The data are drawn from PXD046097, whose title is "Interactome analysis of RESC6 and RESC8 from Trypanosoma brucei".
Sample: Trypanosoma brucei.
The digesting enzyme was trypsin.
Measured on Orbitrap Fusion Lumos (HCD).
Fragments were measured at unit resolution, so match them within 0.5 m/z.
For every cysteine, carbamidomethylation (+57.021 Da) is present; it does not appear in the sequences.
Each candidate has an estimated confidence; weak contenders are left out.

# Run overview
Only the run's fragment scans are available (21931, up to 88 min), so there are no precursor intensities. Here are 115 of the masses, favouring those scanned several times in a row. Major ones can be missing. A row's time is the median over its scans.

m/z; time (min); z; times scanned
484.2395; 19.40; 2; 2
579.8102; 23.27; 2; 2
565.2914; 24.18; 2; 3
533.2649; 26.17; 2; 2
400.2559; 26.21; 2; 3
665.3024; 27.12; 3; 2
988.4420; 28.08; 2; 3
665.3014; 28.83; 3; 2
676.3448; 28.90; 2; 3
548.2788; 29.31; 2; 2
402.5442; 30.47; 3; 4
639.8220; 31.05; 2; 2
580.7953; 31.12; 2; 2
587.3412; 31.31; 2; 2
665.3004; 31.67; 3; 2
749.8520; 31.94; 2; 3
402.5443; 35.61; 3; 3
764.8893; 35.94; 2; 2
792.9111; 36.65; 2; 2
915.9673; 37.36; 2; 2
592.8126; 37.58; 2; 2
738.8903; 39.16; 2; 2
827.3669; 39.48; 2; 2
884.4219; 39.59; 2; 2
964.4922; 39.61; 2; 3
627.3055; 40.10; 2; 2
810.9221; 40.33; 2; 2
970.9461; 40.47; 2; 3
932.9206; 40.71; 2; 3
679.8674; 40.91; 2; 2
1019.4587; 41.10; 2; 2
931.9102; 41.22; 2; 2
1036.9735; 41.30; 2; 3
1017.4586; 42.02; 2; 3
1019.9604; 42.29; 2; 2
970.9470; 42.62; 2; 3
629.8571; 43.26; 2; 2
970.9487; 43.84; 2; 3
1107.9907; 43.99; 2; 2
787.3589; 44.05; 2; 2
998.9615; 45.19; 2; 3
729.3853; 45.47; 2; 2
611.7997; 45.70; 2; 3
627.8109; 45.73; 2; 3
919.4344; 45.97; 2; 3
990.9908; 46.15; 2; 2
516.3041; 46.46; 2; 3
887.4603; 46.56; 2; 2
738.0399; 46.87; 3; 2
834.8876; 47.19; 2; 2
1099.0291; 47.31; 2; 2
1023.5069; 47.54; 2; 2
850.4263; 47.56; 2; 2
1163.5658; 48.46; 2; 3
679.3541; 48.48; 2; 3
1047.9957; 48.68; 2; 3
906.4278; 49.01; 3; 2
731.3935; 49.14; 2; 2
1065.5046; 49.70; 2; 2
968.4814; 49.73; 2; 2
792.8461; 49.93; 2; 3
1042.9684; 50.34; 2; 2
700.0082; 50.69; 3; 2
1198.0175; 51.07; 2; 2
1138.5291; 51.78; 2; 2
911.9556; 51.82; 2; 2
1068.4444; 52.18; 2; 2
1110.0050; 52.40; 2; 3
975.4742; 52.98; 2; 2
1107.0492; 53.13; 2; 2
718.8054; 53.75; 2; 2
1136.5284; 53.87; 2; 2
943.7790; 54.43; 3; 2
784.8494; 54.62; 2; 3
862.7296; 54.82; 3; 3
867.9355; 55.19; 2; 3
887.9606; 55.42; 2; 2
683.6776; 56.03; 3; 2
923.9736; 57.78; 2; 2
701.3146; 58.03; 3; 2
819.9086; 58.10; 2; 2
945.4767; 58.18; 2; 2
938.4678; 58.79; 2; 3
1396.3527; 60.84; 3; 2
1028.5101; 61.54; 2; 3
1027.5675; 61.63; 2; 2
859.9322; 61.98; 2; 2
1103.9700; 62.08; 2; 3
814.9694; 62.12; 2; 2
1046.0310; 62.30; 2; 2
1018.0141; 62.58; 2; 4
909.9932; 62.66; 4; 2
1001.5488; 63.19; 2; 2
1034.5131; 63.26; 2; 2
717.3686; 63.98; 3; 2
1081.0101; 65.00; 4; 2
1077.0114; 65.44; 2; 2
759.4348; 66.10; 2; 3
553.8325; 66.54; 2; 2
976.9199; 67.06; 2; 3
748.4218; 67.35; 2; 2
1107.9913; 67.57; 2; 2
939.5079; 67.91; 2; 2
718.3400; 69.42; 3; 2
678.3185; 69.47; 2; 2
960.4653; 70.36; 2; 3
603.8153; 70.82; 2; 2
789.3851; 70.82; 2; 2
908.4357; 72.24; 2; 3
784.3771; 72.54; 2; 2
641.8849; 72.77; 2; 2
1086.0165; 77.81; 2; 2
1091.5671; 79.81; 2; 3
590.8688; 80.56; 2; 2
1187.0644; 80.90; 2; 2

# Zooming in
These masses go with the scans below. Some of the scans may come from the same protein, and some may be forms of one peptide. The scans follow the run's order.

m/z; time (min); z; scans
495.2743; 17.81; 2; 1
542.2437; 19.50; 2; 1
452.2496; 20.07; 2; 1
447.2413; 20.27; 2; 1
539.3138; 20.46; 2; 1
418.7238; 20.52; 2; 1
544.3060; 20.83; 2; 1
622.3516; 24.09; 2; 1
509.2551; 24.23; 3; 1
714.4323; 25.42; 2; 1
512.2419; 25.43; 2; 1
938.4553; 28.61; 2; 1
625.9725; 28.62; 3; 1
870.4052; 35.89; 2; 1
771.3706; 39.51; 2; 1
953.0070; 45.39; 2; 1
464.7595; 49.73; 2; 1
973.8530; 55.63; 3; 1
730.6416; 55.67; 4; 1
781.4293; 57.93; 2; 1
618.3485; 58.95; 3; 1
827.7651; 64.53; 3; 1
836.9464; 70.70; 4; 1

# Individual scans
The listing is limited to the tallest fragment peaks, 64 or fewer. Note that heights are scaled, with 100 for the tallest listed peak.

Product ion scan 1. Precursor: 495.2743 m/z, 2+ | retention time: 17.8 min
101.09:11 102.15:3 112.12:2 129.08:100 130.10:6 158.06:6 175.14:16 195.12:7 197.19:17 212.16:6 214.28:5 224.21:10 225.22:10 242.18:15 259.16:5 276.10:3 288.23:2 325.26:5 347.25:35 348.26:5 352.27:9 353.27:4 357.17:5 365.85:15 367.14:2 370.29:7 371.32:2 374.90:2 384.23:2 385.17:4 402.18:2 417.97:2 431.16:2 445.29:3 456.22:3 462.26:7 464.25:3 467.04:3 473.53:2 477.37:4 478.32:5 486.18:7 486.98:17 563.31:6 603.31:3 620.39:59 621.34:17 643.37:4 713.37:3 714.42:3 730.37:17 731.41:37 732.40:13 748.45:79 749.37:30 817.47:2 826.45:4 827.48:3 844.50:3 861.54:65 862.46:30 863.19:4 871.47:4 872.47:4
Peak assignments: 175.14 -> y1+ +R | 347.25 -> y3+ +AT | 462.26 -> y4+ +D | 563.31 -> y5+ +T | 620.39 -> y6+ +G | 748.45 -> y7+ +Q | 861.54 -> y8+ +L | 242.18 -> b2+ +KL | 370.29 -> b3+ +Q | 643.37 -> b6+ +GTD | 714.42 -> b7+ +A | 259.16 -> y2-NH3+ | 445.29 -> y4-NH3+ | 603.31 -> y6-NH3+ | 730.37 -> y7-H2O+ | 731.41 -> y7-NH3+ | 365.85 -> y7-H2O++ | 844.50 -> y8-NH3+ | 224.21 -> b2-H2O+ | 352.27 -> b3-H2O+ | 101.09 -> a1+ | 214.28 -> a2+ | 371.32 -> b3+ M+1 | 621.34 -> y6+ M+1 | 732.40 -> y7-NH3+ M+1 | 749.37 -> y7+ M+1 | 862.46 -> y8+ M+1
Top hit: KLQGTDATR
Confidence: firm, 99%
Close rivals: none in contention

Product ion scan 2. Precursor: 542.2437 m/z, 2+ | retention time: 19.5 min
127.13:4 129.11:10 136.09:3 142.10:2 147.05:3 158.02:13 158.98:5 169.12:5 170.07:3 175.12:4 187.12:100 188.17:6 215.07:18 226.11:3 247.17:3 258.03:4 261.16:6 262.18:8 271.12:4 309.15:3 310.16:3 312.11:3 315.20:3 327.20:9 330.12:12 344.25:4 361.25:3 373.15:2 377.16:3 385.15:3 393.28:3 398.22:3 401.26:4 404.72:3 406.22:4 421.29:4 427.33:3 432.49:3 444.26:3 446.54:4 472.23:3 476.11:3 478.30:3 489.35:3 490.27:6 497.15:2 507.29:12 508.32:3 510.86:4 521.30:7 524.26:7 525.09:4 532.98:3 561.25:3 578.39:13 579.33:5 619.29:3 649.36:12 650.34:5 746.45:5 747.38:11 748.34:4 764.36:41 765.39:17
Peak assignments: no ion series assigned
Top hit: unassigned

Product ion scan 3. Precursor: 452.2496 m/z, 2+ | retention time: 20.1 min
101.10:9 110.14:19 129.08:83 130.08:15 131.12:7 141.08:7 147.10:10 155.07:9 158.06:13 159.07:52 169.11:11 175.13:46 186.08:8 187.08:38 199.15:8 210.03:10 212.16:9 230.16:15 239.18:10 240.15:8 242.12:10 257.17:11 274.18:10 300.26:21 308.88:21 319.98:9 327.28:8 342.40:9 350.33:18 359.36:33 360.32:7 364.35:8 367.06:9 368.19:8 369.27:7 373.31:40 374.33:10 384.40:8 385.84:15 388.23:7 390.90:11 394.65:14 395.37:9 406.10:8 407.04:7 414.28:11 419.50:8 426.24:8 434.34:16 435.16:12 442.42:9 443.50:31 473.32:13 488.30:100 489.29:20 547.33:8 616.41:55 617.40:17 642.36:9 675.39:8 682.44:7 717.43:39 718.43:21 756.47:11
Peak assignments: 175.13 -> y1+ +R | 274.18 -> y2+ +V | 373.31 -> y3+ +V | 488.30 -> y4+ +D | 616.41 -> y5+ +K | 308.88 -> y5++ | 717.43 -> y6+ +T | 359.36 -> y6++ | 187.08 -> b2+ +DA | 158.06 -> y1-NH3+ | 257.17 -> y2-NH3+ | 169.11 -> b2-H2O+ | 159.07 -> a2+ | 388.23 -> a4+ | 443.50 -> prec-H2O++ | 374.33 -> y3+ M+1 | 489.29 -> y4+ M+1 | 617.40 -> y5+ M+1 | 718.43 -> y6+ M+1
Top hit: DATKDVVR
Confidence: firm, 99%
Close rivals: none in contention

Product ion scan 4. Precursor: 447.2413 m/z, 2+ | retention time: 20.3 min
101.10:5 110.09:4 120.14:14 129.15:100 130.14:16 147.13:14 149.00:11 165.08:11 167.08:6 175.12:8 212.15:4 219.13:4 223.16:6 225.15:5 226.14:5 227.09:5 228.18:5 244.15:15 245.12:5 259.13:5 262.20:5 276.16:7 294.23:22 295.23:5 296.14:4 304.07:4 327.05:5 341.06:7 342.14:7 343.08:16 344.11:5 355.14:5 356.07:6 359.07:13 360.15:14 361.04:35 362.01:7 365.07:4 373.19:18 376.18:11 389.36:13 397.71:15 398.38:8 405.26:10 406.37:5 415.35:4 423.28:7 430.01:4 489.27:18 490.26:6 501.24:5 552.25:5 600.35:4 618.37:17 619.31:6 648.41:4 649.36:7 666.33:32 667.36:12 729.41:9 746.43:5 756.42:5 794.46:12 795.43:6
Peak assignments: 147.13 -> y1+ +K | 294.23 -> y2+ +F | 423.28 -> y3+ +E | 552.25 -> y4+ +E | 666.33 -> y5+ +N | 794.46 -> y6+ +K | 397.71 -> y6++ | 228.18 -> b2+ +VK | 342.14 -> b3+ +N | 600.35 -> b5+ +EE | 129.15 -> y1-H2O+ | 276.16 -> y2-H2O+ | 405.26 -> y3-H2O+ | 648.41 -> y5-H2O+ | 649.36 -> y5-NH3+ | 729.41 -> b6-H2O+ | 120.14 -> imm(F) | 667.36 -> y5+ M+1 | 795.43 -> y6+ M+1
Top hit: VKNEEFK
Confidence: firm, 99%
Close rivals: none in contention

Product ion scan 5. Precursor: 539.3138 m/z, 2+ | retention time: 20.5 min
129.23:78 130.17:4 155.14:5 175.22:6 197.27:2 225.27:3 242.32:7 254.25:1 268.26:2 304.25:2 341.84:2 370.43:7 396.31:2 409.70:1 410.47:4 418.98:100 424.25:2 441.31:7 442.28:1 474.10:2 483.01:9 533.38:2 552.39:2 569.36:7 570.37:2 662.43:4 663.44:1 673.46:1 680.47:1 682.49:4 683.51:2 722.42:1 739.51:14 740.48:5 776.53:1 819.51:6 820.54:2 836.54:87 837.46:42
Peak assignments: 175.22 -> y1+ +R | 304.25 -> y2+ +E | 441.31 -> y3+ +H | 569.36 -> y4+ +Q | 682.49 -> y5+ +L | 341.84 -> y5++ | 739.51 -> y6+ +G | 370.43 -> y6++ | 836.54 -> y7+ +P | 418.98 -> y7++ | 483.01 -> y8++ +K | 242.32 -> b2+ +LK | 396.31 -> b4+ +PG | 819.51 -> y7-NH3+ | 225.27 -> b2-NH3+ | 442.28 -> y3+ M+1 | 570.37 -> y4+ M+1 | 683.51 -> y5+ M+1 | 740.48 -> y6+ M+1 | 820.54 -> y7-NH3+ M+1 | 837.46 -> y7+ M+1
Top hit: LKPGLQHER
Confidence: firm, 99%
Close rivals: none in contention

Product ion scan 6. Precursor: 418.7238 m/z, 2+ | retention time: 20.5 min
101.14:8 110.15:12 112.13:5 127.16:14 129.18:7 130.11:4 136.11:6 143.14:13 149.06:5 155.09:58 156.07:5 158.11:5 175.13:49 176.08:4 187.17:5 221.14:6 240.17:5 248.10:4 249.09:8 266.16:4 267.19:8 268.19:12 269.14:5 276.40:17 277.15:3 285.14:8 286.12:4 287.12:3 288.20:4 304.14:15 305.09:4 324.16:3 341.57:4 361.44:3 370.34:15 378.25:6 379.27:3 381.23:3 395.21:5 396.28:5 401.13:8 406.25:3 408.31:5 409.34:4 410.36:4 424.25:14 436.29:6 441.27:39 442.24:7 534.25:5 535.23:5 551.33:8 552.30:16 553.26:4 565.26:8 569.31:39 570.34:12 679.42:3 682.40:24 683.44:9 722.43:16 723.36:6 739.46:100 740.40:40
Relative to scan 5, this peptide measures about 241.18 Da lighter. Shared peaks include scan 5's y1+, y2+, y3+, y4+, y5+, y6+ and y6++. Shifted by that mass: that scan's b4+ to 155.09 (b2+ here).
Peak assignments: 175.13 -> y1+ +R | 304.14 -> y2+ +E | 441.27 -> y3+ +H | 569.31 -> y4+ +Q | 682.40 -> y5+ +L | 739.46 -> y6+ +G | 370.34 -> y6++ | 155.09 -> b2+ +PG | 268.19 -> b3+ +L | 396.28 -> b4+ +Q | 267.19 -> b5++ +H | 158.11 -> y1-NH3+ | 424.25 -> y3-NH3+ | 551.33 -> y4-H2O+ | 552.30 -> y4-NH3+ | 276.40 -> y4-H2O++ | 722.43 -> y6-NH3+ | 378.25 -> b4-H2O+ | 127.16 -> a2+ | 240.17 -> a3+ | 110.15 -> imm(H) | 442.24 -> y3+ M+1 | 553.26 -> y4-NH3+ M+1 | 570.34 -> y4+ M+1 | 683.44 -> y5+ M+1 | 723.36 -> y6-NH3+ M+1 | 740.40 -> y6+ M+1
Top hit: PGLQHER
Confidence: firm, 99%
Close rivals: none in contention

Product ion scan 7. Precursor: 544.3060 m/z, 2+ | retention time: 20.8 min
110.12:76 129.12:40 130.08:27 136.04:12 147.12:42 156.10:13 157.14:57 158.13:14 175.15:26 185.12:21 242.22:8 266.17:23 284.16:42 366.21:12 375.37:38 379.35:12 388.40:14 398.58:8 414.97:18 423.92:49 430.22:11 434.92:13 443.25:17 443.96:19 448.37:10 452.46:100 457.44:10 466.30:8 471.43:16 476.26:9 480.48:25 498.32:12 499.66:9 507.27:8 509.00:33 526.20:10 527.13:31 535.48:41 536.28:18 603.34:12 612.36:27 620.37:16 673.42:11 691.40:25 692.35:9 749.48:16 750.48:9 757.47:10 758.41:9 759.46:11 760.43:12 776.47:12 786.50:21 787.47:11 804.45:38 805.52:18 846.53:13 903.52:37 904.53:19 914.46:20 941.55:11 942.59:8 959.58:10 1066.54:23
Peak assignments: 147.12 -> y1+ +K | 284.16 -> y2+ +H | 498.32 -> y4+ +TI | 612.36 -> y5+ +N | 749.48 -> y6+ +H | 375.37 -> y6++ | 846.53 -> y7+ +P | 423.92 -> y7++ | 903.52 -> y8+ +G | 452.46 -> y8++ | 509.00 -> y9++ +L | 185.12 -> b2+ +AL | 242.22 -> b3+ +G | 476.26 -> b5+ +PH | 691.40 -> b7+ +NT | 804.45 -> b8+ +I | 941.55 -> b9+ +H | 471.43 -> b9++ | 129.12 -> y1-H2O+ | 266.17 -> y2-H2O+ | 673.42 -> b7-H2O+ | 786.50 -> b8-H2O+ | 157.14 -> a2+ | 776.47 -> a8+ | 535.48 -> prec-H2O++ | 110.12 -> imm(H) | 692.35 -> b7+ M+1 | 750.48 -> y6+ M+1 | 787.47 -> b8-H2O+ M+1 | 805.52 -> b8+ M+1 | 904.53 -> y8+ M+1
Top hit: ALGPHNTIHK
Confidence: firm, 99%
Close rivals: none in contention

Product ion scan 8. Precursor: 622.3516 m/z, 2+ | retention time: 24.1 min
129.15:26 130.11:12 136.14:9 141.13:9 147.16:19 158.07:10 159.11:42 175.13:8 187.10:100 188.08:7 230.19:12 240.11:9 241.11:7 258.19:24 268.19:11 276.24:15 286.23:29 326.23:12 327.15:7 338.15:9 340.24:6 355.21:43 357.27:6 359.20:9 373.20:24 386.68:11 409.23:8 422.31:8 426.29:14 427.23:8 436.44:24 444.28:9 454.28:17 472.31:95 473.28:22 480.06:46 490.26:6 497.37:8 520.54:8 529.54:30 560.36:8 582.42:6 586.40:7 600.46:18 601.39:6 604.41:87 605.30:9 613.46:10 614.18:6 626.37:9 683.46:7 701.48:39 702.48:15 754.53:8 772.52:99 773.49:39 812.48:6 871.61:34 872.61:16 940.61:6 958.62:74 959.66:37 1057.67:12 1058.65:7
Peak assignments: 147.16 -> y1+ +K | 276.24 -> y2+ +E | 600.46 -> y5+ +KPV | 701.48 -> y6+ +T | 772.52 -> y7+ +A | 871.61 -> y8+ +V | 436.44 -> y8++ | 958.62 -> y9+ +S | 480.06 -> y9++ | 1057.67 -> y10+ +V | 529.54 -> y10++ | 187.10 -> b2+ +GE | 286.23 -> b3+ +V | 373.20 -> b4+ +S | 129.15 -> y1-H2O+ | 357.27 -> y3-H2O+ | 582.42 -> y5-H2O+ | 683.46 -> y6-H2O+ | 520.54 -> y10-H2O++ | 268.19 -> b3-H2O+ | 355.21 -> b4-H2O+ | 626.37 -> b7-H2O+ | 159.11 -> a2+ | 444.28 -> a5+ | 258.19 -> a3+ or y2-H2O+ | 454.28 -> b5-H2O+ or y4-H2O+ | 472.31 -> y4+ or b5+ | 613.46 -> prec-H2O++ | 601.39 -> y5+ M+1 | 702.48 -> y6+ M+1 | 773.49 -> y7+ M+1 | 872.61 -> y8+ M+1 | 959.66 -> y9+ M+1 | 1058.65 -> y10+ M+1
Top hit: GEVSVATKPVEK
Confidence: firm, 99%
Close rivals: none in contention

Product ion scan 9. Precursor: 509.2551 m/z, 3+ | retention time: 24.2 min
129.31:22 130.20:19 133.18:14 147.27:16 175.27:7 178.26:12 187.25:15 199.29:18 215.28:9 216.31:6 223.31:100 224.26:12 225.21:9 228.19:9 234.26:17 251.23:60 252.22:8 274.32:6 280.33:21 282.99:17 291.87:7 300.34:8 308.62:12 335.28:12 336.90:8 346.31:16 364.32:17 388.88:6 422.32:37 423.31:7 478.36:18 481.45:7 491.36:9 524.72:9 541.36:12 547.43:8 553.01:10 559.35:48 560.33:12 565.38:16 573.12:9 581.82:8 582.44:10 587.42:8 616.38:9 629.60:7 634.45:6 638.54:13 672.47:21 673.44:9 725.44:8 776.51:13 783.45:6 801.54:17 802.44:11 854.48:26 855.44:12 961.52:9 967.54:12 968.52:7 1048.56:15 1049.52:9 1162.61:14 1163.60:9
Peak assignments: 147.27 -> y1+ +K | 234.26 -> y2+ +S | 335.28 -> y3+ +T | 422.32 -> y4+ +S | 559.35 -> y5+ +H | 280.33 -> y5++ | 672.47 -> y6+ +I | 336.90 -> y6++ | 801.54 -> y7+ +E | 961.52 -> y8+ +C | 481.45 -> y8++ | 1048.56 -> y9+ +S | 524.72 -> y9++ | 1162.61 -> y10+ +N | 581.82 -> y10++ | 251.23 -> b2+ +HI | 364.32 -> b3+ +I | 478.36 -> b4+ +N | 565.38 -> b5+ +S | 725.44 -> b6+ +C | 854.48 -> b7+ +E | 967.54 -> b8+ +I | 553.01 -> b9++ +H | 541.36 -> y5-H2O+ | 783.45 -> y7-H2O+ | 629.60 -> y11-H2O++ | 346.31 -> b3-H2O+ | 547.43 -> b5-H2O+ | 587.42 -> b10-H2O++ | 223.31 -> a2+ | 423.31 -> y4+ M+1 | 560.33 -> y5+ M+1 | 673.44 -> y6+ M+1 | 855.44 -> b7+ M+1 | 968.52 -> b8+ M+1 | 1049.52 -> y9+ M+1 | 1163.60 -> y10+ M+1
Top hit: HIINSCEIHSTSK
Confidence: firm, 99%
Close rivals: none in contention

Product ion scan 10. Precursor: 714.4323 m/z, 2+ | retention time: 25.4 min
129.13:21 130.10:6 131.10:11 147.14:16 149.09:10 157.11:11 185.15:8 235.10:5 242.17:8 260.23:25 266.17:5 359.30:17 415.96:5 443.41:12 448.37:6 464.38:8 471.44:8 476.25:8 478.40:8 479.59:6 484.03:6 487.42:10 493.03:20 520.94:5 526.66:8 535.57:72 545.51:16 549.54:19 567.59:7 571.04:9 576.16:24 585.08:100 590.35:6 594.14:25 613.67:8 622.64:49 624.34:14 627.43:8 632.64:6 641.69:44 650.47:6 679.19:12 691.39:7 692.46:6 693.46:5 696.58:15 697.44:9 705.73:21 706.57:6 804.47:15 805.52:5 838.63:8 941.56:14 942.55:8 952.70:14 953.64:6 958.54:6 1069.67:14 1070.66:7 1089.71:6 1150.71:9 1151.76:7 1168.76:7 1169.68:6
Against scan 7, the neutral mass is about 340.25 Da heavier. The peaks in common include that scan's b2+, b3+, b5+, b7+, b8+, b9+ and y1+. Shifted by that mass, divided by the ion's charge: scan 7's b9++ to 641.69 (b12++ here), y2+ to 624.34 (y5+ here), y4+ to 838.63 (y7+ here), y5+ to 952.70 (y8+ here), y6+ to 1089.71 (y9+ here).
Peak assignments: 147.14 -> y1+ +K | 260.23 -> y2+ +I | 359.30 -> y3+ +V | 487.42 -> y4+ +K | 624.34 -> y5+ +H | 838.63 -> y7+ +TI | 952.70 -> y8+ +N | 1089.71 -> y9+ +H | 545.51 -> y9++ | 594.14 -> y10++ +P | 622.64 -> y11++ +G | 679.19 -> y12++ +L | 185.15 -> b2+ +AL | 242.17 -> b3+ +G | 476.25 -> b5+ +PH | 590.35 -> b6+ +N | 691.39 -> b7+ +T | 804.47 -> b8+ +I | 941.56 -> b9+ +H | 1069.67 -> b10+ +K | 535.57 -> b10++ | 641.69 -> b12++ +VI | 129.13 -> y1-H2O+ | 1150.71 -> b11-H2O+ | 157.11 -> a2+ | 448.37 -> a5+ | 585.08 -> b11++ or y10-H2O++ | 705.73 -> prec-H2O++ | 805.52 -> b8+ M+1 | 942.55 -> b9+ M+1 | 953.64 -> y8+ M+1 | 1070.66 -> b10+ M+1
Top hit: ALGPHNTIHKVIK
Confidence: firm, 99%
Close rivals: none in contention

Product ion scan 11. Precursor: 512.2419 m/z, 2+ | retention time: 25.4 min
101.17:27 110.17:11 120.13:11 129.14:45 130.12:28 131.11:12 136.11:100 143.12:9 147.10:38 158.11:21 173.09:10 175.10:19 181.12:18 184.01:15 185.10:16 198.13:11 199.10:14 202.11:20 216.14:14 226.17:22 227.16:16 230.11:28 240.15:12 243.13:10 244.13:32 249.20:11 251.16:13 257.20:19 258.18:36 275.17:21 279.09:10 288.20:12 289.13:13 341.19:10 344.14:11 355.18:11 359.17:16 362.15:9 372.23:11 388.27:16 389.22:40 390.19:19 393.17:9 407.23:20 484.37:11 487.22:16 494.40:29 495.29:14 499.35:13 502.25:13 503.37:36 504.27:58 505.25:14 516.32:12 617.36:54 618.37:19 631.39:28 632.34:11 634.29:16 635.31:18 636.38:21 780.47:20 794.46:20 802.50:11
Peak assignments: 147.10 -> y1+ +K | 275.17 -> y2+ +Q | 389.22 -> y3+ +N | 504.27 -> y4+ +D | 617.36 -> y5+ +L | 780.47 -> y6+ +Y | 244.13 -> b2+ +QD | 407.23 -> b3+ +Y | 635.31 -> b5+ +LD | 129.14 -> y1-H2O+ | 257.20 -> y2-H2O+ | 258.18 -> y2-NH3+ | 372.23 -> y3-NH3+ | 487.22 -> y4-NH3+ | 226.17 -> b2-H2O+ | 502.25 -> b4-H2O+ | 101.17 -> a1+ | 216.14 -> a2+ | 503.37 -> prec-H2O++ | 136.11 -> imm(Y) | 505.25 -> y4+ M+1 | 618.37 -> y5+ M+1
Top hit: QDYLDNQK
Confidence: firm, 99%
Close rivals: none in contention

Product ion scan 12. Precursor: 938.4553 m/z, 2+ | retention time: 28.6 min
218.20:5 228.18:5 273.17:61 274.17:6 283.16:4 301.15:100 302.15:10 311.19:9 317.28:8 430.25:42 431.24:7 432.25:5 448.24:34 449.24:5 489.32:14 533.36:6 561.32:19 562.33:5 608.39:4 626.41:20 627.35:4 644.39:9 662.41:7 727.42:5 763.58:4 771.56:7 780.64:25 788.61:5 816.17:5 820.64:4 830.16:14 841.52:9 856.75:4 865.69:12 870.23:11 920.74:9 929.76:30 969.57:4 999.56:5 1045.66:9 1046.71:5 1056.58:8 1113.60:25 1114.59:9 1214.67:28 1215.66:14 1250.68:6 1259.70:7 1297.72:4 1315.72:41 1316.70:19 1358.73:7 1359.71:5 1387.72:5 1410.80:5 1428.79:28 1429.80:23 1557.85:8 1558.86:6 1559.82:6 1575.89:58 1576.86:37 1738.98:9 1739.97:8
Peak assignments: 218.20 -> y2+ +AK | 317.28 -> y3+ +V | 489.32 -> y5+ +GD | 626.41 -> y6+ +H | 841.52 -> y8+ +SQ | 969.57 -> y9+ +Q | 1056.58 -> y10+ +S | 1113.60 -> y11+ +G | 1214.67 -> y12+ +T | 1315.72 -> y13+ +T | 1428.79 -> y14+ +L | 1575.89 -> y15+ +F | 788.61 -> y15++ | 1738.98 -> y16+ +Y | 870.23 -> y16++ | 301.15 -> b2+ +HY | 448.24 -> b3+ +F | 561.32 -> b4+ +L | 662.41 -> b5+ +T | 763.58 -> b6+ +T | 820.64 -> b7+ +G | 1250.68 -> b11+ | 1387.72 -> b12+ +H | 1559.82 -> b14+ +GD | 780.64 -> b14++ | 830.16 -> b15++ +V | 865.69 -> b16++ +A | 608.39 -> y6-H2O+ | 1297.72 -> y13-H2O+ | 1410.80 -> y14-H2O+ | 1557.85 -> y15-H2O+ | 283.16 -> b2-H2O+ | 430.25 -> b3-H2O+ | 644.39 -> b5-H2O+ | 273.17 -> a2+ | 533.36 -> a4+ | 929.76 -> prec-H2O++ | 449.24 -> b3+ M+1 | 562.33 -> b4+ M+1 | 627.35 -> y6+ M+1 | 1114.59 -> y11+ M+1 | 1215.66 -> y12+ M+1 | 1316.70 -> y13+ M+1 | 1429.80 -> y14+ M+1 | 1576.86 -> y15+ M+1 | 1739.97 -> y16+ M+1
Top hit: HYFLTTGSQSQHGDVAK
Confidence: firm, 99%
Close rivals: none in contention

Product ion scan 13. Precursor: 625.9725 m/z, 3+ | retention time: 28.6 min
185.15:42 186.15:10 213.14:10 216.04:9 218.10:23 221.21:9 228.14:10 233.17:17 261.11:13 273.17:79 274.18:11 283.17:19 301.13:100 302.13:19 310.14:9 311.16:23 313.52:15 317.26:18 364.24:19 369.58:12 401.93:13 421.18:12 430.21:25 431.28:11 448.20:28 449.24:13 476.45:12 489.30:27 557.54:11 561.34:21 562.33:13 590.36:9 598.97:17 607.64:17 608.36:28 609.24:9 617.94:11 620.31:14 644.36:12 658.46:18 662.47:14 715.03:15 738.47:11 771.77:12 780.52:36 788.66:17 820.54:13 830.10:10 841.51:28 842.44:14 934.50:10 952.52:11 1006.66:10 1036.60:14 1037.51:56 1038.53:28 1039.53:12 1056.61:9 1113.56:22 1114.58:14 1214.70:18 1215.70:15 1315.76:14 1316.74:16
Same neutral mass as scan 12, in a different charge state and at about the same time. Shared peaks include that scan's y3+, y5+, y8+, y10+, y11+, y12+, y13+ and y15++.
Peak assignments: 218.10 -> y2+ +AK | 317.26 -> y3+ +V | 489.30 -> y5+ +GD | 841.51 -> y8+ +SQH | 421.18 -> y8++ | 1056.61 -> y10+ +SQ | 1113.56 -> y11+ +G | 557.54 -> y11++ | 1214.70 -> y12+ +T | 1315.76 -> y13+ +T | 658.46 -> y13++ | 715.03 -> y14++ +L | 788.66 -> y15++ +F | 301.13 -> b2+ +HY | 448.20 -> b3+ +F | 561.34 -> b4+ +L | 662.47 -> b5+ +T | 820.54 -> b7+ +TG | 780.52 -> b14++ | 830.10 -> b15++ +V | 952.52 -> y9-NH3+ | 598.97 -> y12-H2O++ | 283.17 -> b2-H2O+ | 430.21 -> b3-H2O+ | 644.36 -> b5-H2O+ | 273.17 -> a2+ | 620.31 -> prec-H2O+++ | 842.44 -> y8+ M+1 | 1114.58 -> y11+ M+1 | 1215.70 -> y12+ M+1
Top hit: HYFLTTGSQSQHGDVAK
Confidence: firm, 99%
Close rivals: none in contention

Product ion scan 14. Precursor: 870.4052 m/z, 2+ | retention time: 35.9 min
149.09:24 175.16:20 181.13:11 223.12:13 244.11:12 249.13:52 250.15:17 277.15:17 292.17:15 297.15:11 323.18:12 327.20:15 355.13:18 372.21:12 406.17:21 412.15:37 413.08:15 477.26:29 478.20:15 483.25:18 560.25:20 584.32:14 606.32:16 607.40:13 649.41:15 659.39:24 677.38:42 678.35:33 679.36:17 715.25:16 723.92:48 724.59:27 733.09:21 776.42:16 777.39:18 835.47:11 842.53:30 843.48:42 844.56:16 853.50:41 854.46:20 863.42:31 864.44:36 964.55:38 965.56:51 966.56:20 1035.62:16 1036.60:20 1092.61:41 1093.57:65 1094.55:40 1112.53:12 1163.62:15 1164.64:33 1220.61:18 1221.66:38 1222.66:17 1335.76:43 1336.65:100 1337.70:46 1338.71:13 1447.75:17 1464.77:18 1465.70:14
Peak assignments: 175.16 -> y1+ +R | 406.17 -> y3+ +AC | 477.26 -> y4+ +A | 606.32 -> y5+ +E | 677.38 -> y6+ +A | 863.42 -> y8+ +SV | 964.55 -> y9+ +T | 1035.62 -> y10+ +A | 1092.61 -> y11+ +G | 1163.62 -> y12+ +A | 1220.61 -> y13+ +G | 1335.76 -> y14+ +N(+0.98) | 277.15 -> b2+ +LY | 560.25 -> b5-NH3+ | 249.13 -> a2+ | 659.39 -> y6-H2O+ or y14-H2O++ | 776.42 -> y7+ or b8+
Top hit: LYQN(+0.98)GAGATSVAEAACR
Confidence: good, 85%
Close rivals: something unlisted [speculative, 15%]

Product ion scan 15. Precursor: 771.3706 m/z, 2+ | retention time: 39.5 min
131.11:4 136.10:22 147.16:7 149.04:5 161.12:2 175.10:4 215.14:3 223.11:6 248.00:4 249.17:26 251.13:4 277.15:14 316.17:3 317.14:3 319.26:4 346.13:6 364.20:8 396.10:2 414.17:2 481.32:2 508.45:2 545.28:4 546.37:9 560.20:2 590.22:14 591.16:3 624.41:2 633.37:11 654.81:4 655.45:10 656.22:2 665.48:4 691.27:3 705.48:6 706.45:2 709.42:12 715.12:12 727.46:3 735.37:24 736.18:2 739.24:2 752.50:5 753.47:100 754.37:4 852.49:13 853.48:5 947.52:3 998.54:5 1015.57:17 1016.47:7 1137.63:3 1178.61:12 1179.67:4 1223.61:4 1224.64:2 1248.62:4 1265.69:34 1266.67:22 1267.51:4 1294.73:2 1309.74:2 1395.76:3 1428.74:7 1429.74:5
Peak assignments: 147.16 -> y1+ +K | 319.26 -> y3+ +AT | 705.48 -> y6+ +DRD | 852.49 -> y7+ +F | 1015.57 -> y8+ +Y | 508.45 -> y8++ | 1178.61 -> y9+ +Y | 1265.69 -> y10+ +S | 633.37 -> y10++ | 1428.74 -> y11+ +Y | 715.12 -> y11++ | 277.15 -> b2+ +IY | 364.20 -> b3+ +S | 1223.61 -> b9+ | 1294.73 -> b10+ +A | 1395.76 -> b11+ +T | 998.54 -> y8-NH3+ | 1248.62 -> y10-NH3+ | 249.17 -> a2+ | 590.22 -> y5+ or y9++ | 136.10 -> imm(Y) | 706.45 -> y6+ M+1 | 853.48 -> y7+ M+1 | 1016.47 -> y8+ M+1 | 1179.67 -> y9+ M+1 | 1224.64 -> b9+ M+1 | 1266.67 -> y10+ M+1 | 1429.74 -> y11+ M+1
Top hit: IYSYYFDRDATK
Confidence: firm, 99%
Close rivals: none in contention

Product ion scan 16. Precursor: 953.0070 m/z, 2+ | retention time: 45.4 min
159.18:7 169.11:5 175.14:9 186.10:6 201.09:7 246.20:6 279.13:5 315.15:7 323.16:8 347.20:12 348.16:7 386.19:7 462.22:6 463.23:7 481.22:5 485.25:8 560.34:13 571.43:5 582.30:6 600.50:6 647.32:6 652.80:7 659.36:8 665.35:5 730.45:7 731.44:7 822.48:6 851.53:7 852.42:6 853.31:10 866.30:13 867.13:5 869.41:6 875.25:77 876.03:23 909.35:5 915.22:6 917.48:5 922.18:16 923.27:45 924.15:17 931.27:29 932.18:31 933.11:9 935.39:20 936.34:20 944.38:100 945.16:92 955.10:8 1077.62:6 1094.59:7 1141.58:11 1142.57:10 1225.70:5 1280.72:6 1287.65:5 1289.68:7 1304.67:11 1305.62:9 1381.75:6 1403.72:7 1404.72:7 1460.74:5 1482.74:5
Peak assignments: 175.14 -> y1+ +R | 246.20 -> y2+ +A | 347.20 -> y3+ +T | 462.22 -> y4+ +D | 731.44 -> y6+ +LR | 1304.67 -> y11+ | 652.80 -> y11++ | 1403.72 -> y12+ +V | 875.25 -> y15++ +FTP | 730.45 -> b6+ | 1077.62 -> b9+ +EAF | 1482.74 -> y13-H2O+ | 485.25 -> b4-NH3+ | 866.30 -> b15++ or y15-H2O++ | 944.38 -> prec-H2O++ | 1305.62 -> y11+ M+1 | 1404.72 -> y12+ M+1
Top hit: RFTPVEEAFPLRDTAR
Confidence: firm, 99%
Close rivals: none in contention

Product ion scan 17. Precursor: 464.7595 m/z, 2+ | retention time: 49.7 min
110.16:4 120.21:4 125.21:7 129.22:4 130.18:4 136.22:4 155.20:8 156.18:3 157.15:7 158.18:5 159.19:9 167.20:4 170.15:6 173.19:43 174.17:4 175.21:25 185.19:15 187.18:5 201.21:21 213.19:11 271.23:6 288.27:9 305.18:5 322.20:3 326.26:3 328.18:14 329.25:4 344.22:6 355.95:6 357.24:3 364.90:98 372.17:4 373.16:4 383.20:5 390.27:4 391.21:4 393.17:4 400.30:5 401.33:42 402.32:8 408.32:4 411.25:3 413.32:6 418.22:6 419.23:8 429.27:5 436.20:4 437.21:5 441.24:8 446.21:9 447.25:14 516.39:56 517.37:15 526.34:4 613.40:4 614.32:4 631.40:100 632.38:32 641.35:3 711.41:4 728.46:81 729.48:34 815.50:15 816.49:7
Peak assignments: 175.21 -> y1+ +R | 288.27 -> y2+ +L | 401.33 -> y3+ +L | 516.39 -> y4+ +D | 631.40 -> y5+ +D | 728.46 -> y6+ +P | 364.90 -> y6++ | 815.50 -> y7+ +S | 408.32 -> y7++ | 201.21 -> b2+ +LS | 413.32 -> b4+ +PD | 641.35 -> b6+ +DL | 157.15 -> y1-H2O+ | 271.23 -> y2-NH3+ | 711.41 -> y6-NH3+ | 173.19 -> a2+ | 402.32 -> y3+ M+1 | 517.37 -> y4+ M+1 | 632.38 -> y5+ M+1 | 729.48 -> y6+ M+1 | 816.49 -> y7+ M+1
Top hit: LSPDDLLR
Confidence: firm, 99%
Close rivals: none in contention

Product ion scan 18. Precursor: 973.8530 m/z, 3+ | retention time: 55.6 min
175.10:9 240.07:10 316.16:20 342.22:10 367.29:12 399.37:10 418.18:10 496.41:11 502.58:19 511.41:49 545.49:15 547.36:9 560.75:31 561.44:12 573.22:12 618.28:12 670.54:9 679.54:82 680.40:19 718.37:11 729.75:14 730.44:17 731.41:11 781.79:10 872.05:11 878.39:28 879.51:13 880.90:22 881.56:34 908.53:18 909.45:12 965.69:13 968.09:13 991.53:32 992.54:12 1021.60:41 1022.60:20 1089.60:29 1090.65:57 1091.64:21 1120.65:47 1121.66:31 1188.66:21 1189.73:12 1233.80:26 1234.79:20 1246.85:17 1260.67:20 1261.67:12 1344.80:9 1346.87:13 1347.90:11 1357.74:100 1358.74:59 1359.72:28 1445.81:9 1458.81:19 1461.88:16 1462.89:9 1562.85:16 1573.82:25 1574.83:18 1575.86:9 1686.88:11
Peak assignments: 175.10 -> y1+ +R | 418.18 -> y3+ +KD | 547.36 -> y4+ +E | 718.37 -> y6+ +NG | 878.39 -> y7+ +C | 991.53 -> y8+ +I | 496.41 -> y8++ | 1090.65 -> y9+ +V | 1260.67 -> y11+ +GI | 1357.74 -> y12+ +P | 1458.81 -> y13+ +T | 729.75 -> y13++ | 1573.82 -> y14+ +D | 1686.88 -> y15+ +L | 1246.85 -> y22++ | 908.53 -> b9+ | 511.41 -> b10++ +L | 1120.65 -> b11+ +V | 560.75 -> b11++ | 1233.80 -> b12+ +L | 1461.88 -> b14+ +LD | 1562.85 -> b15+ +T | 679.54 -> b7+ or y12++ | 1021.60 -> b10+ or b20++ | 1346.87 -> b13+ or y24++ | 968.09 -> prec-H2O+++ | 879.51 -> y7+ M+1 | 909.45 -> b9+ M+1 | 992.54 -> y8+ M+1 | 1091.64 -> y9+ M+1 | 1121.66 -> b11+ M+1 | 1234.79 -> b12+ M+1 | 1261.67 -> y11+ M+1 | 1358.74 -> y12+ M+1 | 1462.89 -> b14+ M+1 | 1574.83 -> y14+ M+1
Top hit: GVATVHNTQLVLLDTPGIVICNGEKDR
Confidence: firm, 99%
Close rivals: none in contention

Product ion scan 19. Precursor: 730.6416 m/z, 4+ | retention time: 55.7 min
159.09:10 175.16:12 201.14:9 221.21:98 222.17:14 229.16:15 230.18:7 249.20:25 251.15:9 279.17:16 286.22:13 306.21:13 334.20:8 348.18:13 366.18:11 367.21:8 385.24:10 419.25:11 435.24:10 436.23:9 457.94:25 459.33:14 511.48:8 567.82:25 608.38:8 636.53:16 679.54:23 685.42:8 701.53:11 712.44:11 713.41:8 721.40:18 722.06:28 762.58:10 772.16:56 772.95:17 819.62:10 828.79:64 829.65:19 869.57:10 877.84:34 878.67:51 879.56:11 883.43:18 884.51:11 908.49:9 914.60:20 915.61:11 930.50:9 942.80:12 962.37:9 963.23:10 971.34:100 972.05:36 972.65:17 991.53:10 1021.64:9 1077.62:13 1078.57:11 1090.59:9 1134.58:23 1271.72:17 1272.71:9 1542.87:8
The same neutral mass as scan 18, at another charge and at about the same time. The peaks in common include that scan's b9+, b10++, y1+, y7+, y8+ and y9+.
Peak assignments: 175.16 -> y1+ +R | 878.67 -> y7+ | 991.53 -> y8+ +I | 1090.59 -> y9+ +V | 908.49 -> b9+ | 511.48 -> b10++ +L | 877.84 -> b25+++ | 608.38 -> b12-H2O++ | 679.54 -> y12++ or b7+ | 1021.64 -> b10+ or b20++ | 879.56 -> y7+ M+1
Top hit: GVATVHNTQLVLLDTPGIVICNGEKDR
Confidence: good, 90%
Close rivals: none in contention

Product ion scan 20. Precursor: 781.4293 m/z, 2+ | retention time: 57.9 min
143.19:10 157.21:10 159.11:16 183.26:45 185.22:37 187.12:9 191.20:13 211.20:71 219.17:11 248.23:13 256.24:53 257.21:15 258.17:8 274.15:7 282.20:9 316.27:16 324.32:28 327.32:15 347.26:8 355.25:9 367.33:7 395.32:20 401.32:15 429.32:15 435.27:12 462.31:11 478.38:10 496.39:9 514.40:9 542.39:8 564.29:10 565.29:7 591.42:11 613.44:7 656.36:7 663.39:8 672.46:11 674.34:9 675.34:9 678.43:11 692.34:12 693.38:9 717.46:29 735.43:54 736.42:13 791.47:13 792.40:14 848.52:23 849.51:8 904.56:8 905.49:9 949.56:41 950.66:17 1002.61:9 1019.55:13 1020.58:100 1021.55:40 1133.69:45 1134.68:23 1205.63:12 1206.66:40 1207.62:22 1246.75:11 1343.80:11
Peak assignments: 248.23 -> y2+ +TK | 347.26 -> y3+ +V | 462.31 -> y4+ +D | 591.42 -> y5+ +E | 678.43 -> y6+ +S | 735.43 -> y7+ +G | 848.52 -> y8+ +I | 949.56 -> y9+ +T | 1020.58 -> y10+ +A | 1133.69 -> y11+ +I | 1246.75 -> y12+ +L | 1343.80 -> y13+ +P | 672.46 -> y13++ | 219.17 -> b2+ +FA | 316.27 -> b3+ +P | 429.32 -> b4+ +L | 542.39 -> b5+ +I | 613.44 -> b6+ +A | 717.46 -> y7-H2O+ | 1002.61 -> y10-H2O+ | 191.20 -> a2+ | 401.32 -> a4+ | 514.40 -> a5+ | 736.42 -> y7+ M+1 | 849.51 -> y8+ M+1 | 950.66 -> y9+ M+1 | 1021.55 -> y10+ M+1 | 1134.68 -> y11+ M+1
Top hit: FAPLIATIGSEDVTK
Confidence: firm, 99%
Close rivals: none in contention

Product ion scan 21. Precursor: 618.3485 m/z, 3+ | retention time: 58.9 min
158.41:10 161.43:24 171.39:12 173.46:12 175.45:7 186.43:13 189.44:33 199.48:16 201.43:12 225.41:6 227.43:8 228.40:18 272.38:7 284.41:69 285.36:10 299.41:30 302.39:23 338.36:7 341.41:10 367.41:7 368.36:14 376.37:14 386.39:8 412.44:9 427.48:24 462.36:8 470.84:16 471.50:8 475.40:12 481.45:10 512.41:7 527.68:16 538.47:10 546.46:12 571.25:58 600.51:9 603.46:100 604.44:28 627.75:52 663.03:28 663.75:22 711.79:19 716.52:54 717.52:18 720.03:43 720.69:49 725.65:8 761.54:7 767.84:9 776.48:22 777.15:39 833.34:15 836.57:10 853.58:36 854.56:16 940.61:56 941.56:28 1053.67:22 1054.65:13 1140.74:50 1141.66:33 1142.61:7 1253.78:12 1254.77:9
Peak assignments: 376.37 -> y3+ +SNR | 475.40 -> y4+ +V | 546.46 -> y5+ +A | 603.46 -> y6+ +G | 716.52 -> y7+ +I | 853.58 -> y8+ +H | 427.48 -> y8++ | 940.61 -> y9+ +S | 470.84 -> y9++ | 1053.67 -> y10+ +L | 527.68 -> y10++ | 1140.74 -> y11+ +S | 571.25 -> y11++ | 1253.78 -> y12+ +L | 627.75 -> y12++ | 663.03 -> y13++ +A | 720.03 -> y14++ +N | 776.48 -> y15++ +L | 833.34 -> y16++ +L | 600.51 -> b6+ | 272.38 -> y2-NH3+ | 836.57 -> y8-NH3+ | 512.41 -> b5-NH3+ | 302.39 -> y6++ or b3+ | 604.44 -> y6+ M+1 | 717.52 -> y7+ M+1 | 854.56 -> y8+ M+1 | 941.56 -> y9+ M+1 | 1054.65 -> y10+ M+1 | 1141.66 -> y11+ M+1 | 1254.77 -> y12+ M+1
Top hit: TSLLNALSLSHIGAVSNR
Confidence: firm, 99%
Close rivals: none in contention

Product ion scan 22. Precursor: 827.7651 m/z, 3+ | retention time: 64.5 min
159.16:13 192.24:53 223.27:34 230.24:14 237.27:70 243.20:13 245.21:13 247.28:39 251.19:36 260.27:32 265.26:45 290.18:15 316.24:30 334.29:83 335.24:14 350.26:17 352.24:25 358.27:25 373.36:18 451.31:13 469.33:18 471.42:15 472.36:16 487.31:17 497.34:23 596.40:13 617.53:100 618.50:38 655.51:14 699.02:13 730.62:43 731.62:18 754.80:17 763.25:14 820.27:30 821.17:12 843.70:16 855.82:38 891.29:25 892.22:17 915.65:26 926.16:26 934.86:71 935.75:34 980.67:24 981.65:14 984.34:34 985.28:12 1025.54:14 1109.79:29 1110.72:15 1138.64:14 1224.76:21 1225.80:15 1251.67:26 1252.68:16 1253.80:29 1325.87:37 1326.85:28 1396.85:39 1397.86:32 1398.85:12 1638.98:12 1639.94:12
Peak assignments: 260.27 -> y2+ +LK | 373.36 -> y3+ +L | 617.53 -> y5+ +PF | 730.62 -> y6+ +L | 843.70 -> y7+ +I | 980.67 -> y8+ +H | 1109.79 -> y9+ +E | 1224.76 -> y10+ +D | 1325.87 -> y11+ +T | 1396.85 -> y12+ +A | 699.02 -> y12++ | 763.25 -> y13++ +Q | 1638.98 -> y14+ +N | 855.82 -> y15++ +A | 891.29 -> y16++ +A | 934.86 -> y17++ +S | 984.34 -> y18++ +V | 265.26 -> b2+ +YT | 352.24 -> b3+ +S | 243.20 -> y2-NH3+ | 247.28 -> b2-H2O+ | 334.29 -> b3-H2O+ | 497.34 -> b4-H2O+ | 596.40 -> b5-H2O+ | 1138.64 -> b11-H2O+ | 237.27 -> a2+ | 487.31 -> a4+ | 820.27 -> y14++ or b15++ | 618.50 -> y5+ M+1 | 731.62 -> y6+ M+1 | 1110.72 -> y9+ M+1 | 1225.80 -> y10+ M+1 | 1326.85 -> y11+ M+1 | 1397.86 -> y12+ M+1 | 1639.94 -> y14+ M+1
Top hit: YTSYVSAANQATDEHILPFLLK
Confidence: firm, 99%
Close rivals: none in contention

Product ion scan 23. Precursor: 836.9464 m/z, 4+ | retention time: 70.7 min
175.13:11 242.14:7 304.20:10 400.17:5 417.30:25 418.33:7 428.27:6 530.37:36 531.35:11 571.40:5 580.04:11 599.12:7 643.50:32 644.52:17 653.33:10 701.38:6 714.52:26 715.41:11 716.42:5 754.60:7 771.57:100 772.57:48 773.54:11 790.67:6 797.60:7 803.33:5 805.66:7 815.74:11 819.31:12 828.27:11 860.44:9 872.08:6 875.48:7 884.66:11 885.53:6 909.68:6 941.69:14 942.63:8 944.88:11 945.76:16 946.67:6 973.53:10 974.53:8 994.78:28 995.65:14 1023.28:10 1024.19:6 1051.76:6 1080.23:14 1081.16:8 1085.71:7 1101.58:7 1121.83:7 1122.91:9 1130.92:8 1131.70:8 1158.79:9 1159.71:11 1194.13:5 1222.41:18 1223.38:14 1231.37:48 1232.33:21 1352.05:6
Peak assignments: 175.13 -> y1+ +R | 304.20 -> y2+ +E | 417.30 -> y3+ +L | 530.37 -> y4+ +L | 643.50 -> y5+ +L | 714.52 -> y6+ +A | 771.57 -> y7+ +G | 884.66 -> y8+ +L | 941.69 -> y9+ +G | 1085.71 -> y11+ +GS | 1122.91 -> y23++ | 242.14 -> b2+ +KL | 428.27 -> b4+ +AD | 803.33 -> b7+ +NCT | 860.44 -> b8+ +G | 973.53 -> b9+ +L | 1101.58 -> b10+ +Q | 580.04 -> b11++ +G | 653.33 -> b12++ +F | 909.68 -> b16++ | 944.88 -> b17++ +A | 994.78 -> b18++ +V | 1023.28 -> b19++ +G | 1051.76 -> b20++ +G | 1080.23 -> b21++ +G | 1130.92 -> b22++ +T | 1231.37 -> b25++ +GSG | 754.60 -> y7-NH3+ | 1121.83 -> b22-H2O++ | 1222.41 -> b25-H2O++ | 418.33 -> y3+ M+1 | 531.35 -> y4+ M+1 | 644.52 -> y5+ M+1 | 715.41 -> y6+ M+1 | 772.57 -> y7+ M+1 | 885.53 -> y8+ M+1 | 942.63 -> y9+ M+1 | 974.53 -> b9+ M+1
Top hit: KLADNCTGLQGFLVYHAVGGGTGSGLGALLLER
Confidence: firm, 99%
Close rivals: none in contention

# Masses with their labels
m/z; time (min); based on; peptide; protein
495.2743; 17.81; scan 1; KLQGTDATR; Uncharacterized protein (Q388Z1)
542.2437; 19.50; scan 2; unlabelled; -
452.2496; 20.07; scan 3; DATKDVVR; Uncharacterized protein (Q388Z1)
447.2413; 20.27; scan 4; VKNEEFK; Tb08.26E13.310
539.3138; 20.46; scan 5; LKPGLQHER; Uncharacterized protein (Q388Z1)
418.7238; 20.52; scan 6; PGLQHER; Uncharacterized protein (Q388Z1)
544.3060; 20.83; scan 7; ALGPHNTIHK; Uncharacterized protein (Q388Z1)
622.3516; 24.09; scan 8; GEVSVATKPVEK; Tb08.26E13.310
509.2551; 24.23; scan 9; HIINSCEIHSTSK; Uncharacterized protein (Q388Z1)
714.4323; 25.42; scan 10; ALGPHNTIHKVIK; Uncharacterized protein (Q388Z1)
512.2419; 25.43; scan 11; QDYLDNQK; Tb08.26E13.310
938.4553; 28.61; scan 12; HYFLTTGSQSQHGDVAK; Uncharacterized protein (Q388Z1)
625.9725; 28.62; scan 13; HYFLTTGSQSQHGDVAK; Uncharacterized protein (Q388Z1)
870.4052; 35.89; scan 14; LYQN(+0.98)GAGATSVAEAACR; Uncharacterized protein (Q388Z1)
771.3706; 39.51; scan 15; IYSYYFDRDATK; Uncharacterized protein (Q388Z1)
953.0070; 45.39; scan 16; RFTPVEEAFPLRDTAR; G domain-containing protein (Q387K3)
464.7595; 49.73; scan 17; LSPDDLLR; Uncharacterized protein (Q388Z1)
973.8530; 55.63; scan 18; GVATVHNTQLVLLDTPGIVICNGEKDR; G domain-containing protein (Q387K3)
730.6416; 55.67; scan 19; GVATVHNTQLVLLDTPGIVICNGEKDR; G domain-containing protein (Q387K3)
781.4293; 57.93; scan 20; FAPLIATIGSEDVTK; Tb08.26E13.310
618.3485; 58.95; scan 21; TSLLNALSLSHIGAVSNR; G domain-containing protein (Q387K3)
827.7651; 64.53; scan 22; YTSYVSAANQATDEHILPFLLK; Uncharacterized protein (Q388Z1)
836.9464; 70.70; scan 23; KLADNCTGLQGFLVYHAVGGGTGSGLGALLLER; Tubulin alpha chain (Q4GYY5)

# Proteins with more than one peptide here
- Scans 1, 3, 5, 6, 7, 9, 10, 12, 13, 14, 15, 17 and 22: 12 peptides of Uncharacterized protein (Tb10.389.1160, Q388Z1). These scans cover residues 425-432, 476-513, 520-545, 627-643, 760-772 and 803-824 of its 850 residues.
- Scans 4, 8, 11 and 20: 4 peptides of Succinate dehydrogenase subunit (Tb08.26E13.310, Q57X18). These scans cover residues 77-91, 151-157, 179-186 and 285-296 of its 333 residues.
- Scans 16, 18, 19 and 21: 3 peptides of G domain-containing protein (Tb11.03.0660, Q387K3). These scans cover residues 49-64, 106-123 and 133-159 of its 382 residues.